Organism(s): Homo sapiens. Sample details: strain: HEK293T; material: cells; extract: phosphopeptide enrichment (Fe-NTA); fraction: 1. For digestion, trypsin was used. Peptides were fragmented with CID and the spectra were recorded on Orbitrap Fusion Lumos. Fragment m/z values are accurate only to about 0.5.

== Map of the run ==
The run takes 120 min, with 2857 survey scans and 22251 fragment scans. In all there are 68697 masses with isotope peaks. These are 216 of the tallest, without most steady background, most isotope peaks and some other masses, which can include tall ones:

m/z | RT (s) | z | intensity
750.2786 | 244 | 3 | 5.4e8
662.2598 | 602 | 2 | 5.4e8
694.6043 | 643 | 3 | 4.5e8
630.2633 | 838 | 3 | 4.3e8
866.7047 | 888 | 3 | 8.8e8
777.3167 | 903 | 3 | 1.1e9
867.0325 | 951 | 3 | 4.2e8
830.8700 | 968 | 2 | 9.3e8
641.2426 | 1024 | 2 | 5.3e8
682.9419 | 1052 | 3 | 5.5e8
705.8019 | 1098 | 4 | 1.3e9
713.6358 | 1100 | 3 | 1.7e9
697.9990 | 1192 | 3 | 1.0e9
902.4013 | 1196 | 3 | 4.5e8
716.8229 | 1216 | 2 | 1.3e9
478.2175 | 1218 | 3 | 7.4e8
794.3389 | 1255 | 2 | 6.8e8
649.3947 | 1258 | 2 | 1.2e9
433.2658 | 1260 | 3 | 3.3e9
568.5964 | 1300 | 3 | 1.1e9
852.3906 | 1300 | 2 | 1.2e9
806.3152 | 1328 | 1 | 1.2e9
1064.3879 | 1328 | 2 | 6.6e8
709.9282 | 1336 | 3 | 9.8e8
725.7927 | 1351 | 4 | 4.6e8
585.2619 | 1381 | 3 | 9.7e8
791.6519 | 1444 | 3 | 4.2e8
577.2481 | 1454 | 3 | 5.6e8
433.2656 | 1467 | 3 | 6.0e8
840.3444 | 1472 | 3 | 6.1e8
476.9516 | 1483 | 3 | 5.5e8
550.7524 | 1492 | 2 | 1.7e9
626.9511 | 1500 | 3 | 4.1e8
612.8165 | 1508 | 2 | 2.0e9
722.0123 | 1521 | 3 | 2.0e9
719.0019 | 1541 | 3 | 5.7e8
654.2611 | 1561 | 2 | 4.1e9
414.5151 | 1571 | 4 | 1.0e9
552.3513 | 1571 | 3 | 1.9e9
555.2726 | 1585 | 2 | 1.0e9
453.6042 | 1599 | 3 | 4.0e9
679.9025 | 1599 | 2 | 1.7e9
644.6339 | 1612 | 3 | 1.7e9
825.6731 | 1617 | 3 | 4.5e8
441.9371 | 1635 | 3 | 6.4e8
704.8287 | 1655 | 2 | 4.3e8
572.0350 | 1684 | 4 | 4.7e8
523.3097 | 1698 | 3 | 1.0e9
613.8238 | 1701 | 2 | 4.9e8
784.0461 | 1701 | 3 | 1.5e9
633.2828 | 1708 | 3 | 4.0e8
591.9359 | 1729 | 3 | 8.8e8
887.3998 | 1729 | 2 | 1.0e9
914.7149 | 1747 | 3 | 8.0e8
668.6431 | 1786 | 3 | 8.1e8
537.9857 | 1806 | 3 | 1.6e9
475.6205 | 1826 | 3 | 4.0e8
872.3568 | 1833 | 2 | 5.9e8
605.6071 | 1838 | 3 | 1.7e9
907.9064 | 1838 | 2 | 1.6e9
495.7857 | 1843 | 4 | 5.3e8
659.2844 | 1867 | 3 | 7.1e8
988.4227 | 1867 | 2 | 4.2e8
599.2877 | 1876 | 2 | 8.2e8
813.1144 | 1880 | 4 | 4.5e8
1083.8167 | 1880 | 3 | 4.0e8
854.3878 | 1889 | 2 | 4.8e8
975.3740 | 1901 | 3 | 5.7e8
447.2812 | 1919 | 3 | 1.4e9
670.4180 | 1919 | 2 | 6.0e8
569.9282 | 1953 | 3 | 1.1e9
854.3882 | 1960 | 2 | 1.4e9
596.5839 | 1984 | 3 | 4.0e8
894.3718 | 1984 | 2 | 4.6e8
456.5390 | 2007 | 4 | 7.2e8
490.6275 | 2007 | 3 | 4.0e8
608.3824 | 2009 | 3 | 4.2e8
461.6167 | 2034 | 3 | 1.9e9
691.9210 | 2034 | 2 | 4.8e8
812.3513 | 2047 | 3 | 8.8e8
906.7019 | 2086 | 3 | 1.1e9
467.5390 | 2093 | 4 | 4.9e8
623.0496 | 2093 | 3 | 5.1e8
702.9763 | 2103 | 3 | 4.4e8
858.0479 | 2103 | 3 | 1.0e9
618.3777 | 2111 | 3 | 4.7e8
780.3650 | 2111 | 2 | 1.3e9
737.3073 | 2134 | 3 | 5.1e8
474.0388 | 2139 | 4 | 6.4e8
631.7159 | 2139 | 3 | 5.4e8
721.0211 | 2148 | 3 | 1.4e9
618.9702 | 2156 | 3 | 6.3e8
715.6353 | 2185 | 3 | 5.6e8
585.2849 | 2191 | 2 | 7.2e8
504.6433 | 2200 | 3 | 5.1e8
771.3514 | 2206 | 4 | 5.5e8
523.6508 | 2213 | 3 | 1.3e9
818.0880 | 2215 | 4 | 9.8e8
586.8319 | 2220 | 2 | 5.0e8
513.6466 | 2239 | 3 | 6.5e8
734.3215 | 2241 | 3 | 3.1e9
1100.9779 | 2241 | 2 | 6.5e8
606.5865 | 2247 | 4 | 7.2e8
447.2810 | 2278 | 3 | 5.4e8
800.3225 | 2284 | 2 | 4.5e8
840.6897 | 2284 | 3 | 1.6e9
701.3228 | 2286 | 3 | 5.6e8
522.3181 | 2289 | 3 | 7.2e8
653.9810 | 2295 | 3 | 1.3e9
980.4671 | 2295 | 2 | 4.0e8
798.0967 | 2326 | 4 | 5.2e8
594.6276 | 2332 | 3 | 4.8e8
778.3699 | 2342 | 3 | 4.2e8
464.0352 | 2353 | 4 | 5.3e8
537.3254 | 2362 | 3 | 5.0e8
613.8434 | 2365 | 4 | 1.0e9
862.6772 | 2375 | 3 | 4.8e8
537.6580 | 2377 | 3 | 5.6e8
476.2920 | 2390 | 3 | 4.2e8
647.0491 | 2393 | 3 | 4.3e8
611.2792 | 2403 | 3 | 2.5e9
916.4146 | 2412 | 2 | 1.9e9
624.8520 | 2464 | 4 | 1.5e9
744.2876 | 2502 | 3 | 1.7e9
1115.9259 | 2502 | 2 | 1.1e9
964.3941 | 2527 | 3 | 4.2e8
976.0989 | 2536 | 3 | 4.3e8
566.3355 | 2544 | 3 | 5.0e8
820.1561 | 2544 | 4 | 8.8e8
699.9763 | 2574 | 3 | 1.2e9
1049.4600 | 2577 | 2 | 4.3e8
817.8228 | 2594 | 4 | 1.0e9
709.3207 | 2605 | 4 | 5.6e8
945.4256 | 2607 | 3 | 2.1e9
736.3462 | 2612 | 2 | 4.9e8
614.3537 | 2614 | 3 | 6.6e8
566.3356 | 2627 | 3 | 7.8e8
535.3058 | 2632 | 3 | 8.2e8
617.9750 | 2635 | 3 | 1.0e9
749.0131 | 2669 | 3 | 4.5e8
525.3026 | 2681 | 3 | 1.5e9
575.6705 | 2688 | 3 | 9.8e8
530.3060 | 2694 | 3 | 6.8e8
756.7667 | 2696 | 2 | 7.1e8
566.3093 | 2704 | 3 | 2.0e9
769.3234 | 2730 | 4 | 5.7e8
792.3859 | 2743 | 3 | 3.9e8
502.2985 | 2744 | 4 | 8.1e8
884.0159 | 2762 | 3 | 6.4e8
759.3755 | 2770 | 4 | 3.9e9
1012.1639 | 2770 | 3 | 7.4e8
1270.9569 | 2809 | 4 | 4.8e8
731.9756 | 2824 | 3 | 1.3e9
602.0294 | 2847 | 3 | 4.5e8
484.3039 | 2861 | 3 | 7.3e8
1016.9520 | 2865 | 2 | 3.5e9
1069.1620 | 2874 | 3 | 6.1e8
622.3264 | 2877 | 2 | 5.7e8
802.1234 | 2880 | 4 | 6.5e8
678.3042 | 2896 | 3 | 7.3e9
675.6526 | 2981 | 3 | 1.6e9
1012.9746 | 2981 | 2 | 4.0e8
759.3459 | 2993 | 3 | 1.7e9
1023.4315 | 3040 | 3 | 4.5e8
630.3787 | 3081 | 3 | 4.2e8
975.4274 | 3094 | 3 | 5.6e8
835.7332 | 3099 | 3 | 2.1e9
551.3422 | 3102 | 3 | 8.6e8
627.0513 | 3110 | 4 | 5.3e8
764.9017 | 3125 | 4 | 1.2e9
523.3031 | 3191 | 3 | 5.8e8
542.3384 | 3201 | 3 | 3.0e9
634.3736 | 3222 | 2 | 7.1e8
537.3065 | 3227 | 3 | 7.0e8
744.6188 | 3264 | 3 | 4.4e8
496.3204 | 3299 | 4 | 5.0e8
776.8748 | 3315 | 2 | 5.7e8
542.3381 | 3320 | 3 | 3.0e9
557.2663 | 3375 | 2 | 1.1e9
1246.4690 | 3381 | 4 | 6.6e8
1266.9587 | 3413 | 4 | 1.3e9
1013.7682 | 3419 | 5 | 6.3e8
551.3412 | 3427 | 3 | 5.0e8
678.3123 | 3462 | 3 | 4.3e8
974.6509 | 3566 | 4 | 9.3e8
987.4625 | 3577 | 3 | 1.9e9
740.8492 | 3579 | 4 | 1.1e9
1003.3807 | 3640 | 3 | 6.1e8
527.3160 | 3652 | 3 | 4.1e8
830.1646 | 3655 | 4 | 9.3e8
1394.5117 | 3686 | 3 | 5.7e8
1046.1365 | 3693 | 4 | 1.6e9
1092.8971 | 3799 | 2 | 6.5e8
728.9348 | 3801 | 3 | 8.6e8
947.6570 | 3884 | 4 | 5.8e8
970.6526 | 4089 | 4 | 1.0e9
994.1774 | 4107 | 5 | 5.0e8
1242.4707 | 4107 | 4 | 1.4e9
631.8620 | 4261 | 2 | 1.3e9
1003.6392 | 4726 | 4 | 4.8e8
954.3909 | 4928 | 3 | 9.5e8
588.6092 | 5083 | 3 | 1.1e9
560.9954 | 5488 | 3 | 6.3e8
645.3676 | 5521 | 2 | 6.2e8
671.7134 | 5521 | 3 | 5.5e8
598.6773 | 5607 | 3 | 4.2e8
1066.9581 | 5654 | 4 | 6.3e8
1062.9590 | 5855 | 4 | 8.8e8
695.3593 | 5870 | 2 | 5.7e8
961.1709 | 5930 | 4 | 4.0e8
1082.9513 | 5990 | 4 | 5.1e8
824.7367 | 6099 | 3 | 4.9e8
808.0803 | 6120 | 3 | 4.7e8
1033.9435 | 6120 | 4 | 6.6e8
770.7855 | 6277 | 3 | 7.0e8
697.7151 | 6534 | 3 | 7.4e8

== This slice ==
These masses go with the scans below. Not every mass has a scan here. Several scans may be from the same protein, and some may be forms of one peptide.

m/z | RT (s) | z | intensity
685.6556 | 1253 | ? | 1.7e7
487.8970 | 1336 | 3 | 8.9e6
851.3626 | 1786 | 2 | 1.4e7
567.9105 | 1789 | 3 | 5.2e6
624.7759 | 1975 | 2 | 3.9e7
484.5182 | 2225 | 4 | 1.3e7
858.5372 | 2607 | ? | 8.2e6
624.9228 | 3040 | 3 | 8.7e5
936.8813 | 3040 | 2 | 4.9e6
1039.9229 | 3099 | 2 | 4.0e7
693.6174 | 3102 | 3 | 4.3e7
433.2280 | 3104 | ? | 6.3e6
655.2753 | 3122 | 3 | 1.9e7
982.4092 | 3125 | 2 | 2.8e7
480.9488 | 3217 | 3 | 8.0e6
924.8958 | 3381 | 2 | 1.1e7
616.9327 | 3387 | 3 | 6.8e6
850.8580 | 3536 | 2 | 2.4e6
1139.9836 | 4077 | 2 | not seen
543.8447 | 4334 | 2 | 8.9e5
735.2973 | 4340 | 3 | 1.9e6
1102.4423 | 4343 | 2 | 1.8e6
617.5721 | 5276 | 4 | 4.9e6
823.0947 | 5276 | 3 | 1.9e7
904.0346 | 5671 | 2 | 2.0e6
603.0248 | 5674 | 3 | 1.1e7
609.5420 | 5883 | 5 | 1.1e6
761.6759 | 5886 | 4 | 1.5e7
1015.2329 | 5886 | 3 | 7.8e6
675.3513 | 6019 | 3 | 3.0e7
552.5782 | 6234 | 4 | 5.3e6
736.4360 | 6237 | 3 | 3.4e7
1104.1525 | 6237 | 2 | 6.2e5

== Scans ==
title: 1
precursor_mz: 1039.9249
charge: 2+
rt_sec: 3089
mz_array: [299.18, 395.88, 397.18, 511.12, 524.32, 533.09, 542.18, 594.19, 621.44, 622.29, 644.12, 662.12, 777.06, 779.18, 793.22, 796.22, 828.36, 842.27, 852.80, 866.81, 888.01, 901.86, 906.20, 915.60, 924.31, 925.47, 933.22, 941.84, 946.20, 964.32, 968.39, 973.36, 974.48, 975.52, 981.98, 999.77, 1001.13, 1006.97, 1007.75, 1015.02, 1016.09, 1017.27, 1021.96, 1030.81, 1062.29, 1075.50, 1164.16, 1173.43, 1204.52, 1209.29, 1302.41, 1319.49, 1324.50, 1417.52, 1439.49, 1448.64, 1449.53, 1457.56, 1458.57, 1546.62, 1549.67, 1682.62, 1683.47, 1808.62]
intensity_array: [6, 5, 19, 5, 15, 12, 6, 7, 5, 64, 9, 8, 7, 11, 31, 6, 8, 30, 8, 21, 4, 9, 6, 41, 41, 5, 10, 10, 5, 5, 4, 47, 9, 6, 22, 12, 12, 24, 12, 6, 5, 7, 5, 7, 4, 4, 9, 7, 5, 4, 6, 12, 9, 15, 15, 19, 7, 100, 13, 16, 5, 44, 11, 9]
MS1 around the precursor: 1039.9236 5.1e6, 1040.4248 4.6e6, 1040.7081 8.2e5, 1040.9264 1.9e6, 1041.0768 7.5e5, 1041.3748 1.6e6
Ions assigned:
397.18: b1+
524.32: b3-H3PO4+
533.09: y4+
594.19: a3+
621.44: b4-H3PO4+
622.29: b3+
644.12: y5-H2O+
662.12: y5+
793.22: y13++ or b12-H3PO4++
842.27: y14++ or b12++
866.81: b13-H3PO4++
906.20: y7+
915.60: b6+
924.31: b14-H3PO4++
973.36: b14++
1017.27: y8-H2O+
1030.81: parent-H2O++
1075.50: b8-H3PO4+
1173.43: b8+
1204.52: b9-H3PO4+
1302.41: b9+
1319.49: b10-H3PO4+
1417.52: b10+
1439.49: y12-H2O+
1448.64: b11-H3PO4+
1449.53: b11-H3PO4+ isotope
1457.56: y12+
1458.57: y12+ isotope
1546.62: b11+
1682.62: y14+
1683.47: y14+ isotope
Interpretation: [+229.1629]-S[+79.9663]PQPPVEEEDEHFDD
Confidence: 99%
Source protein: Heterogeneous nuclear ribonucleoprotein U (HNRNPU, Q00839)

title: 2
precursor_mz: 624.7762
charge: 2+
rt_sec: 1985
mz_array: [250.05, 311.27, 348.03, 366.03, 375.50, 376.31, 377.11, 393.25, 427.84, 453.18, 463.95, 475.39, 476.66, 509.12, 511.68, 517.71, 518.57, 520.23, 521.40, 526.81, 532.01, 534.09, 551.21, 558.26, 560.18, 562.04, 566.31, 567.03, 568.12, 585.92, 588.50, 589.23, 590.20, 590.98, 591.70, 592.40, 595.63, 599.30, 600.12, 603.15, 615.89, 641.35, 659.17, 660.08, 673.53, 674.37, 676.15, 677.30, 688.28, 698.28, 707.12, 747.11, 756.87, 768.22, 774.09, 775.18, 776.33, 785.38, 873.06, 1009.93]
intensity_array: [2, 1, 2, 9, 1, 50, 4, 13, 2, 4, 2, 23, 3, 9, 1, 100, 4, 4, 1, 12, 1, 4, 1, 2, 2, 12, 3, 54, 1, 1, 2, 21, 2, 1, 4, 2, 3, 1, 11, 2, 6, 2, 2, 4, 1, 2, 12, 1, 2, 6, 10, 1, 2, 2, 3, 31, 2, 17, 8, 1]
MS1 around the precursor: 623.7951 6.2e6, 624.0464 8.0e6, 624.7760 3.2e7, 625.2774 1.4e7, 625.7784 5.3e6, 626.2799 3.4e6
Ions assigned:
366.03: b3-H3PO4+
376.31: y1+
377.11: y1+ isotope
393.25: y5++
475.39: y2+
476.66: y6++
560.18: y7++
562.04: b5-H3PO4+
589.23: y3+
590.20: y3+ isotope
615.89: parent-H2O++
660.08: b5+
676.15: b6-H3PO4+
677.30: b6-H3PO4+ isotope
774.09: b6+
775.18: b7-H3PO4+
776.33: b7-H3PO4+ isotope
785.38: y5+
873.06: b7+
Interpretation: [+42.0106]-SS[+79.9663]S[+79.9663]PVNVK[+229.1629]
Confidence: 55%
Other contenders: [+42.0106]-S[+79.9663]SS[+79.9663]PVNVK[+229.1629] (prob. 40%)
Too few site-determining ions to place the modification firmly.
Source protein: Heterogeneous nuclear ribonucleoprotein U (HNRNPU, Q00839)

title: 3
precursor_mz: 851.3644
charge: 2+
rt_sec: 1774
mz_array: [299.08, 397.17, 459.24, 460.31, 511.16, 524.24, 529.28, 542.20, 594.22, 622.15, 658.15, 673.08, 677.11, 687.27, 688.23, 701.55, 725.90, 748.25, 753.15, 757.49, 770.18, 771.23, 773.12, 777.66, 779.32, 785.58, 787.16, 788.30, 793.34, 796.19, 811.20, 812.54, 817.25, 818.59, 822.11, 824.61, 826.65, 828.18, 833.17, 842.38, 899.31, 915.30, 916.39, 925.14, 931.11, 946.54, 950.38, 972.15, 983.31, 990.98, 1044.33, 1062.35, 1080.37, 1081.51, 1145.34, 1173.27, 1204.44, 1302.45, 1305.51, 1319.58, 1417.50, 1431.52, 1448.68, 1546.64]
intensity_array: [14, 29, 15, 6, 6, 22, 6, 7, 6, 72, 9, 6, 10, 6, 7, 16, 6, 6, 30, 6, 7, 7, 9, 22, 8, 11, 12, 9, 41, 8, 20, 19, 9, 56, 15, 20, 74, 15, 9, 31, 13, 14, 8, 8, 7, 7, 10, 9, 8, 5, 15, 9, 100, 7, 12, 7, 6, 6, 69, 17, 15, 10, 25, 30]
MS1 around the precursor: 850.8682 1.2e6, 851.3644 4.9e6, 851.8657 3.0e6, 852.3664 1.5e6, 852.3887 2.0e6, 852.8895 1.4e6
Against scan 1, the neutral mass is about 377.12 Da lighter. Recurring here: scan 1's b1+, b3+, b6+, b8+, b9+, b10+ and b11+. Shifted by that mass: that scan's y7+ to 529.28 (y4+ here), y12+ to 1080.37 (y9+ here), y14+ to 1305.51 (y11+ here).
Ions assigned:
397.17: b1+
511.16: y4-H2O+
524.24: b3-H3PO4+
529.28: y4+
594.22: a3+
622.15: b3+
658.15: y5+
787.16: y6+
817.25: b6-H3PO4+
842.38: parent-H2O++
915.30: b6+
916.39: b6+ isotope
946.54: b7-H3PO4+
983.31: y8+
1044.33: b7+
1062.35: y9-H2O+
1080.37: y9+
1081.51: y9+ isotope
1173.27: b8+
1204.44: b9-H3PO4+
1302.45: b9+
1305.51: y11+
1319.58: b10-H3PO4+
1417.50: b10+
1448.68: b11-H3PO4+
1546.64: b11+
Interpretation: [+229.1629]-S[+79.9663]PQPPVEEEDEH
Confidence: 99%
Source protein: Heterogeneous nuclear ribonucleoprotein U (HNRNPU, Q00839)

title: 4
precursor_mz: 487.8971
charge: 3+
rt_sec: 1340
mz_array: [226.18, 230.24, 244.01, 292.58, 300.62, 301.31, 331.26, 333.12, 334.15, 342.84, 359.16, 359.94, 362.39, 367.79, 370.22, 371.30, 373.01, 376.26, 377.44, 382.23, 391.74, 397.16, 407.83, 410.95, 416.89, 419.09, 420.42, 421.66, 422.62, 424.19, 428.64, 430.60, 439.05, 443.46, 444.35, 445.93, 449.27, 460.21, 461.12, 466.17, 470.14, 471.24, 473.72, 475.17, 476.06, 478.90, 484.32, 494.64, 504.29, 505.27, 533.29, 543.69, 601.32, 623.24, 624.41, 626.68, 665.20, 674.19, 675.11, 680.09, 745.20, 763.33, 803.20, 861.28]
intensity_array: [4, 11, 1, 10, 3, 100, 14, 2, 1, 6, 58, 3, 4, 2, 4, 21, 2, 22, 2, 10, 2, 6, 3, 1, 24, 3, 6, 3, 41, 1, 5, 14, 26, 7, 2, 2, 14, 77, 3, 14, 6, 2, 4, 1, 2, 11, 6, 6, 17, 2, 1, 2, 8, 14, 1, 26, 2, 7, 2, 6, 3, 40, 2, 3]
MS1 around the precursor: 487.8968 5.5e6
Ions assigned:
301.31: y3++
342.84: y4-H3PO4++
371.30: y5-H3PO4++
376.26: y1+
377.44: y1+ isotope
382.23: b5-H3PO4++
391.74: y4++
397.16: b1+
420.42: y5++
422.62: b5-H2O++
430.60: b6-H3PO4++
466.17: a2+
484.32: y7-H3PO4++
494.64: b7-H3PO4++
504.29: y2+
505.27: y2+ isotope
543.69: b7++
601.32: y3+
623.24: b3+
624.41: b3+ isotope
763.33: b5-H3PO4+
861.28: b5+
Interpretation: [+229.1629]-S[+79.9663]PEGT[+79.9663]PQK[+229.1629]
Confidence: 99%
Source protein: Zinc finger C3HC-type protein 1 (ZC3HC1, Q86WB0)

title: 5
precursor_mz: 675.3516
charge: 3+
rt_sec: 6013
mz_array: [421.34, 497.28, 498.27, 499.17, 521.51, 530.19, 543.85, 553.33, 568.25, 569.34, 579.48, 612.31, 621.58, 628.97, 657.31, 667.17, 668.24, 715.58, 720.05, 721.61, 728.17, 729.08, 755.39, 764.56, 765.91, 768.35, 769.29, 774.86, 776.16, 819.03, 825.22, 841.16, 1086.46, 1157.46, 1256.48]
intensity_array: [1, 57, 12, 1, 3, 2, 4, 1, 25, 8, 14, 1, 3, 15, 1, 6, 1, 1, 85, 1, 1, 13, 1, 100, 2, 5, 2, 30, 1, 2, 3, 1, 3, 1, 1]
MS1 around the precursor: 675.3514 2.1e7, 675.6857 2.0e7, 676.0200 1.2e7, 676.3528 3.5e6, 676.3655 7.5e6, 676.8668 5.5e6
Ions assigned:
497.28: y5+
498.27: y5+ isotope
568.25: y6+
569.34: y6+ isotope
579.48: b9++
628.97: b10++
720.05: b12-H2O++
729.08: b12++
764.56: b13++
768.35: y8+
769.29: y8+ isotope
1086.46: b8+
1157.46: b9+
Interpretation: [+229.1629]-SSGPTS[+79.9663]LFAVTVAPPGAR
Confidence: 30%
Other contenders: [+229.1629]-SS[+79.9663]GPTSLFAVTVAPPGAR (prob. 25%); [+229.1629]-S[+79.9663]SGPTSLFAVTVAPPGAR (prob. 15%); [+229.1629]-SSGPT[+79.9663]SLFAVTVAPPGAR (prob. 15%)
Too few site-determining ions to place the modification firmly.
Source protein: Heterogeneous nuclear ribonucleoprotein U (HNRNPU, Q00839)

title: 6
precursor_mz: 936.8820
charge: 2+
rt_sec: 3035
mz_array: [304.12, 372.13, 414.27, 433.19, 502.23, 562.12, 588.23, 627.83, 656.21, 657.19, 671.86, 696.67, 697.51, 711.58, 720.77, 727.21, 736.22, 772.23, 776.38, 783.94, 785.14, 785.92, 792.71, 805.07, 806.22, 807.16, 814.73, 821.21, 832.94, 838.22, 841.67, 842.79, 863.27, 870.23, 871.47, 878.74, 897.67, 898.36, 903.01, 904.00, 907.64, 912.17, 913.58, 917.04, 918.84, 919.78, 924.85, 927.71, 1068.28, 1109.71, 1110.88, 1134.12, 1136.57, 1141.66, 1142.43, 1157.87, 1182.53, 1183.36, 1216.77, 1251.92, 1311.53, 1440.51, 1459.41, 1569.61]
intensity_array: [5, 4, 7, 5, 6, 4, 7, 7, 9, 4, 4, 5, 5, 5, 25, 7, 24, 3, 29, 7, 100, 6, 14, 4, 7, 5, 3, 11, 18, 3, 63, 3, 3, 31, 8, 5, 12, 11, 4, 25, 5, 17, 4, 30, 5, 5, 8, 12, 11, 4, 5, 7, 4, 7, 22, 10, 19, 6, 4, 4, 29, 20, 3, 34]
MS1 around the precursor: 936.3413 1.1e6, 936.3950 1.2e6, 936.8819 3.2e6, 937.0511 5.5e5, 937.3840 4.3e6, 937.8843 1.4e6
Ions assigned:
304.12: y3+
414.27: b2+
433.19: y4+
562.12: y5+
927.71: parent-H2O++
1182.53: b9+
1183.36: b9+ isotope
1311.53: b10+
1440.51: b11+
1459.41: y13+
1569.61: b12+
Interpretation: [+229.1629]-ALGGEDS[+79.9663]ENEEELGD
Confidence: 99%
Source protein: Myb-binding protein 1A (MYBBP1A, Q9BQG0)

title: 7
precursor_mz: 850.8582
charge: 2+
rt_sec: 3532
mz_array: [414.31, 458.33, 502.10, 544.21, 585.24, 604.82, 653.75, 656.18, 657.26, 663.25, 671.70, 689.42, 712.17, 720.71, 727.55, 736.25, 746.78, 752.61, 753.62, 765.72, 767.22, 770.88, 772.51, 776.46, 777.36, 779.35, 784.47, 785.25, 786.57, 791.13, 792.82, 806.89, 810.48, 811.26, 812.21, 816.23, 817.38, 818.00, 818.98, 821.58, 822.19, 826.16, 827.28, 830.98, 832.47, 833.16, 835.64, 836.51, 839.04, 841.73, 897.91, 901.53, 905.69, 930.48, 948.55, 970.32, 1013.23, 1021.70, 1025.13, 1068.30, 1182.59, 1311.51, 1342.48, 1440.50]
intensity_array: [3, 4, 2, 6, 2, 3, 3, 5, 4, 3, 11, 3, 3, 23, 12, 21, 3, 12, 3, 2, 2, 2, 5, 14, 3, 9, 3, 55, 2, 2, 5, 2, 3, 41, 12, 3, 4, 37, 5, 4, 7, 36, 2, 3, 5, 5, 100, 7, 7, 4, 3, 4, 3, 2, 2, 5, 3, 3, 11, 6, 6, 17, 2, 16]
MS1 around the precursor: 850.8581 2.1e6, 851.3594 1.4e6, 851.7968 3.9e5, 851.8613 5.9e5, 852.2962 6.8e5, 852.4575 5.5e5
Relative to scan 6, the neutral mass is about 172.05 Da lighter. Shared peaks include scan 6's b2+, b9+, b10+ and b11+.
Ions assigned:
414.31: b2+
772.51: b6+
970.32: b8-H3PO4+
1068.30: b8+
1182.59: b9+
1311.51: b10+
1342.48: b11-H3PO4+
1440.50: b11+
Interpretation: [+229.1629]-ALGGEDS[+79.9663]ENEEEL
Confidence: 90%
Source protein: Myb-binding protein 1A (MYBBP1A, Q9BQG0)

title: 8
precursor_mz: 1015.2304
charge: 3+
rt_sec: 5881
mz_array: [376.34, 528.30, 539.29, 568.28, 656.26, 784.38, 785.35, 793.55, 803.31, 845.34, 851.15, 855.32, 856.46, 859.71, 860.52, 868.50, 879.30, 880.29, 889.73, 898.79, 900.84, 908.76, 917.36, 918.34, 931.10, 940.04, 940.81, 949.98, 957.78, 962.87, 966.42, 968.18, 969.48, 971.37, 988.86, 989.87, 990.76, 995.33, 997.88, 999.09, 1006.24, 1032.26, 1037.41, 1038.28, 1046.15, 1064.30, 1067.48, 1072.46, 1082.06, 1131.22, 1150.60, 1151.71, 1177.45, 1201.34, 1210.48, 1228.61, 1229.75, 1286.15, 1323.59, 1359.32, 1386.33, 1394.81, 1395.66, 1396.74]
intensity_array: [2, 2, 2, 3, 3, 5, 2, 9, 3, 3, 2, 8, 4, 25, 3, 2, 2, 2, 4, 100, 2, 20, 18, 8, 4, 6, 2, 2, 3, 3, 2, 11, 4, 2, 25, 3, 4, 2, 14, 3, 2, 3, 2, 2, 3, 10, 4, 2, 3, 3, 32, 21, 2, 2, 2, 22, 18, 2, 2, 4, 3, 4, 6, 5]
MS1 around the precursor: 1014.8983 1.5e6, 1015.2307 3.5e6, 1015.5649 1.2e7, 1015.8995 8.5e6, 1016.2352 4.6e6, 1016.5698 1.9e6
Ions assigned:
528.30: b3+
539.29: y2+
656.26: b4+
784.38: b5+
793.55: y9++
803.31: y4+
855.32: b6+
856.46: b6+ isotope
859.71: b12-H3PO4++
898.79: y11++
908.76: b12++
917.36: y5+
918.34: y5+ isotope
940.04: y12-H3PO4++
957.78: b14-H3PO4++
988.86: y12++
997.88: b14-H2O++ or b14-NH3++
1032.26: y6+
1046.15: y14-H3PO4++
1064.30: b15++
1067.48: b8+
1150.60: b9-H3PO4+
1151.71: b9-H3PO4+ isotope
1228.61: y8+
1229.75: y8+ isotope
Interpretation: [+229.1629]-ANLQQAIVT[+79.9663]PLK[+229.1629]PVDNTYYK[+229.1629]
Confidence: 99%
Source protein: Targeting protein for Xklp2 (TPX2, Q9ULW0)

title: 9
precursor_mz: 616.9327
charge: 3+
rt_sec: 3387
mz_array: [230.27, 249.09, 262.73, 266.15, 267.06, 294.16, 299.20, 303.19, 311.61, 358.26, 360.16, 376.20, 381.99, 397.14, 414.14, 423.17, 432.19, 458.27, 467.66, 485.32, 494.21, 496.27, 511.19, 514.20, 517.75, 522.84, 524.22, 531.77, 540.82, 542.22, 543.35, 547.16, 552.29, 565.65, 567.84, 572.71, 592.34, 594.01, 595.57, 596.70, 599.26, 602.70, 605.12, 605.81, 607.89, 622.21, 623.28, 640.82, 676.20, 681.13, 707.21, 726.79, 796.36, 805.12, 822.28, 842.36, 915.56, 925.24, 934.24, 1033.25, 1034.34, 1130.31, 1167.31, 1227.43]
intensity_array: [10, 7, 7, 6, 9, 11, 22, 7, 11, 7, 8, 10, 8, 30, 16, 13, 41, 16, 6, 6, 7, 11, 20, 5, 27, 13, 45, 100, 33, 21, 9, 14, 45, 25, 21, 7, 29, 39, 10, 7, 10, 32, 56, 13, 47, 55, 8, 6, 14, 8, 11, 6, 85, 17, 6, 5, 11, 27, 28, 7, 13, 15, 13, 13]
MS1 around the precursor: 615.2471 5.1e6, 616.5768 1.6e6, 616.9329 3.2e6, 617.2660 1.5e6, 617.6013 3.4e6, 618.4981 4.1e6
Relative to scan 3, this peptide measures about 147.06 Da heavier. The peaks in common include scan 3's b1+, b3+ and b6+. Moved by the same mass: scan 3's y4+ to 676.20 (y5+ here), y5+ to 805.12 (y6+ here), y6+ to 934.24 (y7+ here), y8+ to 1130.31 (y9+ here), y9+ to 1227.43 (y10+ here).
Ions assigned:
303.19: y2+
397.14: b1+
414.14: y3-H2O+
432.19: y3+
458.27: b6++
467.66: y7++
494.21: b2+
522.84: b7++
524.22: b3-H3PO4+
547.16: y4+
565.65: y9++
594.01: a3+
602.70: b9-H3PO4++
605.12: b3-NH3+ or y10-H2O++
622.21: b3+
623.28: b3+ isotope
676.20: y5+
726.79: y12++
805.12: y6+
842.36: b12++
915.56: b6+
934.24: y7+
1033.25: y8+
1130.31: y9+
1227.43: y10+
Interpretation: [+229.1629]-S[+79.9663]PQPPVEEEDEHF
Confidence: 99%
Source protein: Heterogeneous nuclear ribonucleoprotein U (HNRNPU, Q00839)

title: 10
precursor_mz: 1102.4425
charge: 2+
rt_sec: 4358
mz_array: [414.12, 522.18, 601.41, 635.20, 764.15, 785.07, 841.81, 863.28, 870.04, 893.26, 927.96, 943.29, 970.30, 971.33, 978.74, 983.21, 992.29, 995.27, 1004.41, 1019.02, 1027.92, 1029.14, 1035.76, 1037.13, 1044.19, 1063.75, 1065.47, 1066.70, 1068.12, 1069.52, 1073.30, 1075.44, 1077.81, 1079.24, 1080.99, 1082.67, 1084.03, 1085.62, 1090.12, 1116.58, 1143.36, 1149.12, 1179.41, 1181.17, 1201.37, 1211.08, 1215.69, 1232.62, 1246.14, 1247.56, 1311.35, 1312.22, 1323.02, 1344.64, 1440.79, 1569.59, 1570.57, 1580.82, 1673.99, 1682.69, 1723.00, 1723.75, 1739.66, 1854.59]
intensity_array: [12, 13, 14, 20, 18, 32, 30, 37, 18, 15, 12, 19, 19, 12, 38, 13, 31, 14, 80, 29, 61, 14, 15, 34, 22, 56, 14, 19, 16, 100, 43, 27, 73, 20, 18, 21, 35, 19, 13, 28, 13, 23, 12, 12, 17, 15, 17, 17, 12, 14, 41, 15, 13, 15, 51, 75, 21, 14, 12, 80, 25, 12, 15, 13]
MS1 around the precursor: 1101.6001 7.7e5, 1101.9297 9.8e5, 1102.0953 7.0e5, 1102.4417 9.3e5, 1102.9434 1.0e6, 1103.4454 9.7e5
Relative to scan 6, the neutral mass is about 331.12 Da heavier. Recurring here: scan 6's b2+, b10+, b11+ and b12+. Shifted by that mass: that scan's y3+ to 635.20 (y6+ here), y4+ to 764.15 (y7+ here), y5+ to 893.26 (y8+ here).
Ions assigned:
414.12: b2+
522.18: y5+
635.20: y6+
764.15: y7+
893.26: y8+
970.30: b8-H3PO4+
971.33: b8-H3PO4+ isotope
1311.35: b10+
1312.22: b10+ isotope
1440.79: b11+
1569.59: b12+
1570.57: b12+ isotope
1682.69: b13+
1739.66: b14+
1854.59: b15+
Interpretation: [+229.1629]-ALGGEDS[+79.9663]ENEEELGDEAM
Confidence: 99%
Source protein: Myb-binding protein 1A (MYBBP1A, Q9BQG0)

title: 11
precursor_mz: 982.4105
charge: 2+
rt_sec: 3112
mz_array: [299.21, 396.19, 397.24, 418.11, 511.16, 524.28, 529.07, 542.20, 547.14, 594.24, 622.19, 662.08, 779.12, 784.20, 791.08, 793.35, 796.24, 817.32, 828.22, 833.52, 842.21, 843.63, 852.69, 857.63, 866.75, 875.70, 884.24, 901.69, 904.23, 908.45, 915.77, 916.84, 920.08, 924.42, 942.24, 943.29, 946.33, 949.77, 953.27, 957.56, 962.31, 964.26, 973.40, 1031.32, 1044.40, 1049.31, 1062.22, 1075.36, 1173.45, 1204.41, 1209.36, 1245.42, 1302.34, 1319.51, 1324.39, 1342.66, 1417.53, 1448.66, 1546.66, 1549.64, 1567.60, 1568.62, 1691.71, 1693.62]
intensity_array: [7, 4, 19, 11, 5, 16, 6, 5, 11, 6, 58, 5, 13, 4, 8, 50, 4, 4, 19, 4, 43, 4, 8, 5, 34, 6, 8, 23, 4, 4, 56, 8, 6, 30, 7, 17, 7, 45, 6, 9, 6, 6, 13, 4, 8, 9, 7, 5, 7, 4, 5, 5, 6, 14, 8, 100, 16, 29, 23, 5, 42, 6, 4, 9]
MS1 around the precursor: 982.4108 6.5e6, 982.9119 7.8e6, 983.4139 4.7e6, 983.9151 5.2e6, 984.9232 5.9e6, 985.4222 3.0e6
Compared with scan 1, this peptide measures about 115.03 Da lighter. Recurring here: scan 1's b1+, b3+, b8+, b10+ and b11+. Moved by the same mass, divided by the ion's charge: that scan's b14++ to 915.77 (b13++ here), y4+ to 418.11 (y3+ here), y5+ to 547.14 (y4+ here), y12+ to 1342.66 (y11+ here), y14+ to 1567.60 (y13+ here).
Ions assigned:
396.19: b2-H3PO4+
397.24: b1+
418.11: y3+
524.28: b3-H3PO4+
529.07: y4-H2O+
547.14: y4+
594.24: a3+
622.19: b3+
662.08: y5+
784.20: y13++
793.35: b12-H3PO4++
817.32: b6-H3PO4+
842.21: b12++
866.75: b13-H3PO4++
915.77: b13++
946.33: b7-H3PO4+
973.40: parent-H2O++
1031.32: y8-H2O+
1044.40: b7+
1049.31: y8+
1075.36: b8-H3PO4+
1173.45: b8+
1204.41: b9-H3PO4+
1245.42: y10+
1319.51: b10-H3PO4+
1324.39: y11-H2O+
1342.66: y11+
1417.53: b10+
1448.66: b11-H3PO4+
1546.66: b11+
1549.64: y13-H2O+
1567.60: y13+
1568.62: y13+ isotope
Interpretation: [+229.1629]-S[+79.9663]PQPPVEEEDEHFD
Confidence: 99%
Source protein: Heterogeneous nuclear ribonucleoprotein U (HNRNPU, Q00839)

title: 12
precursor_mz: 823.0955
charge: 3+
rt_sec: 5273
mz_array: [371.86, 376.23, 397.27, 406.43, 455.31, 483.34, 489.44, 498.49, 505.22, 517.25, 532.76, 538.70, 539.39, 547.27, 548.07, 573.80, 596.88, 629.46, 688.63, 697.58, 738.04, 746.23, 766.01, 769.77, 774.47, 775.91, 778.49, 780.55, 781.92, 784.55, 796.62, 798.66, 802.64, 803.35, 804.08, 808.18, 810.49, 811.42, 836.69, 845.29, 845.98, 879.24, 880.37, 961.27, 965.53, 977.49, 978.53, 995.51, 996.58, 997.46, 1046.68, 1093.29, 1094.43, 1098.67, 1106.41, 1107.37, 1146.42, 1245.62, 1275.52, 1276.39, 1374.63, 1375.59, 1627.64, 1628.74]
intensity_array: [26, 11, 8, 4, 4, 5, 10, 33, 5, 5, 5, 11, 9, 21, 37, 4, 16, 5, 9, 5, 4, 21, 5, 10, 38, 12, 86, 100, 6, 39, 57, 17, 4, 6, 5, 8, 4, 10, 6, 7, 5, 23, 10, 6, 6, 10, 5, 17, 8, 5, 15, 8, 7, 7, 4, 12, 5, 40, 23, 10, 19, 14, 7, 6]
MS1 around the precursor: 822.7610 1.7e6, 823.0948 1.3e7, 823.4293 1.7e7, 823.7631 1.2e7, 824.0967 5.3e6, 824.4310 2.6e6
Ions assigned:
371.86: y4++
376.23: y1+
406.43: y5-H3PO4++
455.31: y5++
505.22: b3+
517.25: b9++
547.27: y7++
548.07: y8-H3PO4++
573.80: b10++
629.46: b11-H2O++
697.58: y11-H3PO4++
746.23: y11++ or y12-H3PO4++
778.49: b6+
796.62: y13-H3PO4++
811.42: y5-H3PO4+
845.29: y13++
879.24: b7+
880.37: b7+ isotope
995.51: y7-H3PO4+
1046.68: b18++
1146.42: b10+
1275.52: b11+
1276.39: b11+ isotope
1374.63: b12+
1375.59: b12+ isotope
1627.64: b15-H3PO4+
1628.74: b15-H3PO4+ isotope
Interpretation: [+229.1629]-SMGTGDTPGLEVPSS[+79.9663]PLRK[+229.1629]
Confidence: 95%
Source protein: Zinc finger C3HC-type protein 1 (ZC3HC1, Q86WB0)

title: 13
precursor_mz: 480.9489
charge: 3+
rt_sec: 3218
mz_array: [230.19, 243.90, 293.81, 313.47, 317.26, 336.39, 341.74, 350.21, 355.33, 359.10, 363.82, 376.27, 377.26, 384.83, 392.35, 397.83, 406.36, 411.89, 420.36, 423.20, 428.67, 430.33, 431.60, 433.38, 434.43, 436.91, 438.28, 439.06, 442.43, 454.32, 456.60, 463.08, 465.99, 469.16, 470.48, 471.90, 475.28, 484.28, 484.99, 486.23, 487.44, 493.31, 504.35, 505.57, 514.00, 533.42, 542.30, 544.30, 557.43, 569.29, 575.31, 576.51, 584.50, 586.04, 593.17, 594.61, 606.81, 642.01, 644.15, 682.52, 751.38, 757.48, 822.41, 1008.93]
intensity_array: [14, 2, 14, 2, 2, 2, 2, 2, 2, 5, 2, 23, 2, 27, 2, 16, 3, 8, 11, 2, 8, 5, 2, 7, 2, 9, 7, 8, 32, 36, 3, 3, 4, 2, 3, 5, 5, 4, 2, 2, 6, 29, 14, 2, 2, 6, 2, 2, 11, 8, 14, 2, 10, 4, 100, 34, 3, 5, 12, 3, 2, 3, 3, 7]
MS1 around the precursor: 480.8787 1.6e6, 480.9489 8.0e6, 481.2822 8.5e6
Ions assigned:
293.81: b3++
350.21: b4++
376.27: y1+
377.26: y1+ isotope
384.83: b5-H3PO4++
420.36: b6-H3PO4++
430.33: b2+
484.28: b7-H3PO4++
504.35: y2+
514.00: y7-H3PO4++
533.42: b7++
557.43: y3-H2O+
569.29: b3-NH3+
575.31: y3+
757.48: y5-H3PO4+
Interpretation: [+229.1629]-SLRLS[+79.9663]AQK[+229.1629]
Confidence: 99%
Source protein: Targeting protein for Xklp2 (TPX2, Q9ULW0)

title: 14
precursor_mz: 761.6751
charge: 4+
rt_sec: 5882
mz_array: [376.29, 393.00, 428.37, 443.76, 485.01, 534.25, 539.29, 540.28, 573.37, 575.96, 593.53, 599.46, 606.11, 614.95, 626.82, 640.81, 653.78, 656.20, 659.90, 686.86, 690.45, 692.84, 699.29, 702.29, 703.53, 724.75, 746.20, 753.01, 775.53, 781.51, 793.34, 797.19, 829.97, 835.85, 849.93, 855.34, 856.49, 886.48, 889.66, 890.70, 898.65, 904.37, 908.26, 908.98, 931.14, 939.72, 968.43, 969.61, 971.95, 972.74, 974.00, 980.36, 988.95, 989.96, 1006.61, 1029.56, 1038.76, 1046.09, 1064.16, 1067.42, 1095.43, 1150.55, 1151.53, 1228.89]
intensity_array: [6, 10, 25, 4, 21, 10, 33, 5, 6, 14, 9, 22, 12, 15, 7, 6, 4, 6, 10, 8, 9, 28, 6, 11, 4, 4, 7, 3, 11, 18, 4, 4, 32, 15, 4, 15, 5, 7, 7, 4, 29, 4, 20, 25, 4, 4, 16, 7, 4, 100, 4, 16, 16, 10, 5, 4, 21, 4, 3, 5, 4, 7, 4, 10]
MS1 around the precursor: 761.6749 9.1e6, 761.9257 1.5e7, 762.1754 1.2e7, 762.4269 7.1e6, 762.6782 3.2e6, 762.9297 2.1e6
The same neutral mass as scan 8, in a different charge state and at about the same time. Shared peaks include scan 8's b4+, b6+, b8+, b15++, y2+, y11++ and y12++.
Ions assigned:
376.29: y1+
428.37: b6++
534.25: b8++
539.29: y2+
540.28: y2+ isotope
599.46: y11+++
614.95: y8++
656.20: b4+
659.90: y12+++
692.84: y13+++
702.29: y3+
849.93: y10++
855.34: b6+
856.49: b6+ isotope
898.65: y11++
908.26: b13-H3PO4++ or b12++
968.43: b7+
969.61: b7+ isotope
988.95: y12++
1006.61: b14++
1038.76: y13++
1046.09: y14-H3PO4++
1064.16: b15++
1067.42: b8+
1150.55: b9-H3PO4+
1151.53: b9-H3PO4+ isotope
Interpretation: [+229.1629]-ANLQQAIVT[+79.9663]PLK[+229.1629]PVDNTYYK[+229.1629]
Confidence: 99%
Source protein: Targeting protein for Xklp2 (TPX2, Q9ULW0)

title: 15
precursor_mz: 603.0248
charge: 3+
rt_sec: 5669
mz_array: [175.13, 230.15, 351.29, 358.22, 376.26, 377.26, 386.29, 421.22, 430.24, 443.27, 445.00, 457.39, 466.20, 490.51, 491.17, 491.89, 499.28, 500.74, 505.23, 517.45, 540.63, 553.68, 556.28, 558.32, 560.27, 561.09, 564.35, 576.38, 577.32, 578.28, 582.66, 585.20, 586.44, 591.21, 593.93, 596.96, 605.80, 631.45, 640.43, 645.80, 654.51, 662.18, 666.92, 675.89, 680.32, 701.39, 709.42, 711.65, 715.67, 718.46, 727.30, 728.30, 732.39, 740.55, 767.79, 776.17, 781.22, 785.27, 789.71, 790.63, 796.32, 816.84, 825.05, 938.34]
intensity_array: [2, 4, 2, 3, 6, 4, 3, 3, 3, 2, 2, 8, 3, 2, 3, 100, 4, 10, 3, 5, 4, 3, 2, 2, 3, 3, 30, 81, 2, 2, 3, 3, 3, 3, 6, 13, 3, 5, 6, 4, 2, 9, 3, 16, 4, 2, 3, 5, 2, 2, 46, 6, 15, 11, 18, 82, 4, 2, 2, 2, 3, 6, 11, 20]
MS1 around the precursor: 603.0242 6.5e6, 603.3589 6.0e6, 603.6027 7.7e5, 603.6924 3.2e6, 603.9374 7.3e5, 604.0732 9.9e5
Ions assigned:
175.13: y1+
358.22: a2+
386.29: b2+
430.24: y4+
491.89: b6-H3PO4++
556.28: b4+
605.80: y10-H3PO4++
640.43: b9-H3PO4++
662.18: y11-H3PO4++
675.89: b10-H3PO4++
727.30: y7+
728.30: y7+ isotope
732.39: b11-H3PO4++
767.79: b12-H3PO4++
Interpretation: [+229.1629]-GVLGK[+229.1629]S[+79.9663]PLSALAR
Confidence: 99%
Source protein: Myb-binding protein 1A (MYBBP1A, Q9BQG0)

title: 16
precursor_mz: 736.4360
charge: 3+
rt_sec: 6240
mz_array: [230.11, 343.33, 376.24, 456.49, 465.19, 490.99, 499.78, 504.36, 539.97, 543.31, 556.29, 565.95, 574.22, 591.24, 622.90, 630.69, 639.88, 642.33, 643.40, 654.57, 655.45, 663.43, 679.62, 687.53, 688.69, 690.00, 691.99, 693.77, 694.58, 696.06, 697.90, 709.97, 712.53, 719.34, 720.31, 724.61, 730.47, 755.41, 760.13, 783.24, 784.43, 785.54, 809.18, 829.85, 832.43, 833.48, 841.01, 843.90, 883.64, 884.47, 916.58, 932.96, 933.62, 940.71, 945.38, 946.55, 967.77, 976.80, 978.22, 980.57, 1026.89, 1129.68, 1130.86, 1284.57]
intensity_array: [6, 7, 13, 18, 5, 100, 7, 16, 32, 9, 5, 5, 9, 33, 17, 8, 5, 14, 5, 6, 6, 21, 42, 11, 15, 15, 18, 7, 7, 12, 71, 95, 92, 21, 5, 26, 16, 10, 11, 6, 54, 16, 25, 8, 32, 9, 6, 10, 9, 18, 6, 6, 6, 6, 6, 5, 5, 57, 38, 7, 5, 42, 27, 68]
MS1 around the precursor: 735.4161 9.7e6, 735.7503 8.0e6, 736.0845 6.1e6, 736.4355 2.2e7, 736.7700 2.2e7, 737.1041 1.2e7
Ions assigned:
343.33: b1+
376.24: y1+
456.49: b6++
490.99: b7-H3PO4++
504.36: y3+
539.97: b7++
543.31: b3+
556.29: y9-H2O++
574.22: y4-NH3+
591.24: y4+
622.90: b9-H2O++
642.33: b4+
643.40: b4+ isotope
679.62: b10-H2O++
688.69: b10++
696.06: b11-H3PO4++
719.34: y5+
720.31: y5+ isotope
730.47: parent-H2O+++
755.41: b5+
760.13: b12-H3PO4++
783.24: y12++
809.18: b12++
832.43: y6+
833.48: y6+ isotope
843.90: b13-NH3++ or b13-H2O++
916.58: b15++
932.96: y15++
945.38: y7+
980.57: b7-H3PO4+
1129.68: y9+
1130.86: y9+ isotope
Interpretation: [+229.1629]-LSLVIRS[+79.9663]PSLLQSGAK[+229.1629]
Confidence: 95%
Source protein: Myb-binding protein 1A (MYBBP1A, Q9BQG0)

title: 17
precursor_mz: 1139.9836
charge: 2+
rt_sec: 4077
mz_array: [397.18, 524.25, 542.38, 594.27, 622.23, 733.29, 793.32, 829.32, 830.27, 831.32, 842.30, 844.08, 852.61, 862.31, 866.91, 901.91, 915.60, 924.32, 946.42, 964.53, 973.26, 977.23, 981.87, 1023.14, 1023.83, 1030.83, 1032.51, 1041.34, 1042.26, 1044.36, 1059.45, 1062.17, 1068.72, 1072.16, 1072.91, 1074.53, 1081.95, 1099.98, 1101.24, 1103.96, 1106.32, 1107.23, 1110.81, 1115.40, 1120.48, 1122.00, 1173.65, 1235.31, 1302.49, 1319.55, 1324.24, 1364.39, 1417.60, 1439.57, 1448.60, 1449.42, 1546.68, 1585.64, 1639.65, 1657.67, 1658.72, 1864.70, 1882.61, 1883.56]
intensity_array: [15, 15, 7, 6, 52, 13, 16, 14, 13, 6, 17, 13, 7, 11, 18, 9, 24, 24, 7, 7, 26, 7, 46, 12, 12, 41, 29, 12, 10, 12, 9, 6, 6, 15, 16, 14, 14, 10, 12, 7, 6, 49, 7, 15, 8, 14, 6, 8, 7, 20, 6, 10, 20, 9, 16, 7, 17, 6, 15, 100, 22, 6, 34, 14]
Relative to scan 1, this peptide measures about 200.12 Da heavier. Shared peaks include scan 1's b1+, b3+, b8+, b9+, b10+ and b11+. Moved by the same mass: scan 1's y4+ to 733.29 (y6+ here), y5+ to 862.31 (y7+ here), y7+ to 1106.32 (y9+ here), y12+ to 1657.67 (y14+ here), y14+ to 1882.61 (y16+ here).
Ions assigned:
397.18: b1+
524.25: b3-H3PO4+
594.27: a3+
622.23: b3+
733.29: y6+
793.32: b12-H3PO4++
829.32: y14++
862.31: y7+
866.91: b13-H3PO4++
924.32: b14-H3PO4++
946.42: b7-H3PO4+
964.53: b14-H2O++
977.23: y8+
981.87: b15-H3PO4++
1030.83: b15++
1032.51: b16-H3PO4++
1044.36: b7+
1106.32: y9+
1173.65: b8+
1302.49: b9+
1319.55: b10-H3PO4+
1364.39: y11+
1417.60: b10+
1448.60: b11-H3PO4+
1449.42: b11-H3PO4+ isotope
1546.68: b11+
1585.64: b12-H3PO4+
1639.65: y14-H2O+
1657.67: y14+
1658.72: y14+ isotope
1864.70: y16-H2O+
1882.61: y16+
1883.56: y16+ isotope
Interpretation: [+229.1629]-S[+79.9663]PQPPVEEEDEHFDDTV
Confidence: 99%
Source protein: Heterogeneous nuclear ribonucleoprotein U (HNRNPU, Q00839)

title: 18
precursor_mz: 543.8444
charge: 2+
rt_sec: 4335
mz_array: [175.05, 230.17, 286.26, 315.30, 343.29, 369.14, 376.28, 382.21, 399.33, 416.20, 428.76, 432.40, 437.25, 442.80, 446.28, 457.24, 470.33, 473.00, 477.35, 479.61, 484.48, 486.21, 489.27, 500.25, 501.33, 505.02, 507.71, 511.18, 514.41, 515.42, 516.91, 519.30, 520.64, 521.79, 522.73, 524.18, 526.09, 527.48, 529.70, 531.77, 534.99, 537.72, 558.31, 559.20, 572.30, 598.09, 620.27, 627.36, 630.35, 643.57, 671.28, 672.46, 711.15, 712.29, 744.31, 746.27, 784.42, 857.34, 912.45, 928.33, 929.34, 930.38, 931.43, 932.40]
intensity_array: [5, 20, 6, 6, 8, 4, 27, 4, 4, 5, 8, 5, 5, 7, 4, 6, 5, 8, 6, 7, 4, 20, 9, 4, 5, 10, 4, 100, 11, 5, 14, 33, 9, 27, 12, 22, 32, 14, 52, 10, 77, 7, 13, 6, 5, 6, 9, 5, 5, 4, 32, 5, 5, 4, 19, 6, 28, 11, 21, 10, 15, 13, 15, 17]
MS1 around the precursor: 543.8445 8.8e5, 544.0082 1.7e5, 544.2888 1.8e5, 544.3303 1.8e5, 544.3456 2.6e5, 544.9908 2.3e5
Ions assigned:
175.05: y1+
315.30: a1+
343.29: b1+
416.20: y3+
457.24: b2+
534.99: parent-H2O++
558.31: b3+
559.20: b3+ isotope
630.35: y5+
671.28: b4+
672.46: b4+ isotope
744.31: y6+
784.42: b5+
912.45: b6+
Interpretation: [+229.1629]-LNTLLQR
Confidence: 75%
Other contenders: [+229.1629]-LNTLIQR (prob. 5%)
Leucine and isoleucine cannot be told apart here.
Source protein: Heterogeneous nuclear ribonucleoprotein U (HNRNPU, Q00839) (or a close relative), if the peptide is right

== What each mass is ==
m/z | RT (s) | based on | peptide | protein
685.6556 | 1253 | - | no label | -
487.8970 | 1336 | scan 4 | [+229.1629]-S[+79.9663]PEGT[+79.9663]PQK[+229.1629] | ZC3HC1
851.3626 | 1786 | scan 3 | [+229.1629]-S[+79.9663]PQPPVEEEDEH | HNRNPU
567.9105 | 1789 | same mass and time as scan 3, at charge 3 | [+229.1629]-S[+79.9663]PQPPVEEEDEH | HNRNPU
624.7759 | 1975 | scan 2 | [+42.0106]-SS[+79.9663]S[+79.9663]PVNVK[+229.1629] (site uncertain) | HNRNPU
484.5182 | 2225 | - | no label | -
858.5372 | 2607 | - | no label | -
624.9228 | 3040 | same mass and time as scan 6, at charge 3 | [+229.1629]-ALGGEDS[+79.9663]ENEEELGD | MYBBP1A
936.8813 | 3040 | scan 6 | [+229.1629]-ALGGEDS[+79.9663]ENEEELGD | MYBBP1A
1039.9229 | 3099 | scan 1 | [+229.1629]-S[+79.9663]PQPPVEEEDEHFDD | HNRNPU
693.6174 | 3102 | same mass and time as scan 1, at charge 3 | [+229.1629]-S[+79.9663]PQPPVEEEDEHFDD | HNRNPU
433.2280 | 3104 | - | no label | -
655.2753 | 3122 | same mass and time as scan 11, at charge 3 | [+229.1629]-S[+79.9663]PQPPVEEEDEHFD | HNRNPU
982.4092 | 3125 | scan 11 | [+229.1629]-S[+79.9663]PQPPVEEEDEHFD | HNRNPU
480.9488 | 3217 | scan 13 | [+229.1629]-SLRLS[+79.9663]AQK[+229.1629] | TPX2
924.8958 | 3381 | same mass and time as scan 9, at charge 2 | [+229.1629]-S[+79.9663]PQPPVEEEDEHF | HNRNPU
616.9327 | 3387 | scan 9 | [+229.1629]-S[+79.9663]PQPPVEEEDEHF | HNRNPU
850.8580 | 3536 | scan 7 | [+229.1629]-ALGGEDS[+79.9663]ENEEEL | MYBBP1A
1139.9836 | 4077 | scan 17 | [+229.1629]-S[+79.9663]PQPPVEEEDEHFDDTV | HNRNPU
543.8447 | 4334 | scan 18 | [+229.1629]-LNTLLQR (uncertain) | HNRNPU (or a close relative), if the peptide is right
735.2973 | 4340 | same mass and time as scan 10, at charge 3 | [+229.1629]-ALGGEDS[+79.9663]ENEEELGDEAM | MYBBP1A
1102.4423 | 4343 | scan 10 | [+229.1629]-ALGGEDS[+79.9663]ENEEELGDEAM | MYBBP1A
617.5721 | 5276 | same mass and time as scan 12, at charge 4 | [+229.1629]-SMGTGDTPGLEVPSS[+79.9663]PLRK[+229.1629] | ZC3HC1
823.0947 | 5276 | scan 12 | [+229.1629]-SMGTGDTPGLEVPSS[+79.9663]PLRK[+229.1629] | ZC3HC1
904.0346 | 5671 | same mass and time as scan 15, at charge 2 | [+229.1629]-GVLGK[+229.1629]S[+79.9663]PLSALAR | MYBBP1A
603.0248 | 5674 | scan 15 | [+229.1629]-GVLGK[+229.1629]S[+79.9663]PLSALAR | MYBBP1A
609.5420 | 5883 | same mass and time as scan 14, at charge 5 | [+229.1629]-ANLQQAIVT[+79.9663]PLK[+229.1629]PVDNTYYK[+229.1629] | TPX2
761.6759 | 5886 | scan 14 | [+229.1629]-ANLQQAIVT[+79.9663]PLK[+229.1629]PVDNTYYK[+229.1629] | TPX2
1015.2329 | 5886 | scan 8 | [+229.1629]-ANLQQAIVT[+79.9663]PLK[+229.1629]PVDNTYYK[+229.1629] | TPX2
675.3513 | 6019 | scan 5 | [+229.1629]-SSGPTS[+79.9663]LFAVTVAPPGAR (site uncertain) | HNRNPU
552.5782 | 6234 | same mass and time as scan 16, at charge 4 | [+229.1629]-LSLVIRS[+79.9663]PSLLQSGAK[+229.1629] | MYBBP1A
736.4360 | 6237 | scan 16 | [+229.1629]-LSLVIRS[+79.9663]PSLLQSGAK[+229.1629] | MYBBP1A
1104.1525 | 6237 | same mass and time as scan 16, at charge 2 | [+229.1629]-LSLVIRS[+79.9663]PSLLQSGAK[+229.1629] | MYBBP1A

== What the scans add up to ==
- Scans 1, 2, 3, 5, 9, 11 and 17: 7 peptides of Heterogeneous nuclear ribonucleoprotein U (HNRNPU, Q00839). These scans cover residues 2-9, 187-204 and 271-287 of its 825 residues. Scan 18 may belong here too.
- Scans 4 and 12: 2 peptides of Zinc finger C3HC-type protein 1 (ZC3HC1, Q86WB0). These scans cover residues 24-31 and 381-399 of its 502 residues.
- Scans 6, 7, 10, 15 and 16: 5 peptides of Myb-binding protein 1A (MYBBP1A, Q9BQG0). These scans cover residues 769-786, 1285-1297 and 1302-1317 of its 1328 residues.
- Scans 8, 13 and 14: 2 peptides of Targeting protein for Xklp2 (TPX2, Q9ULW0). These scans cover residues 64-83 and 121-128 of its 747 residues.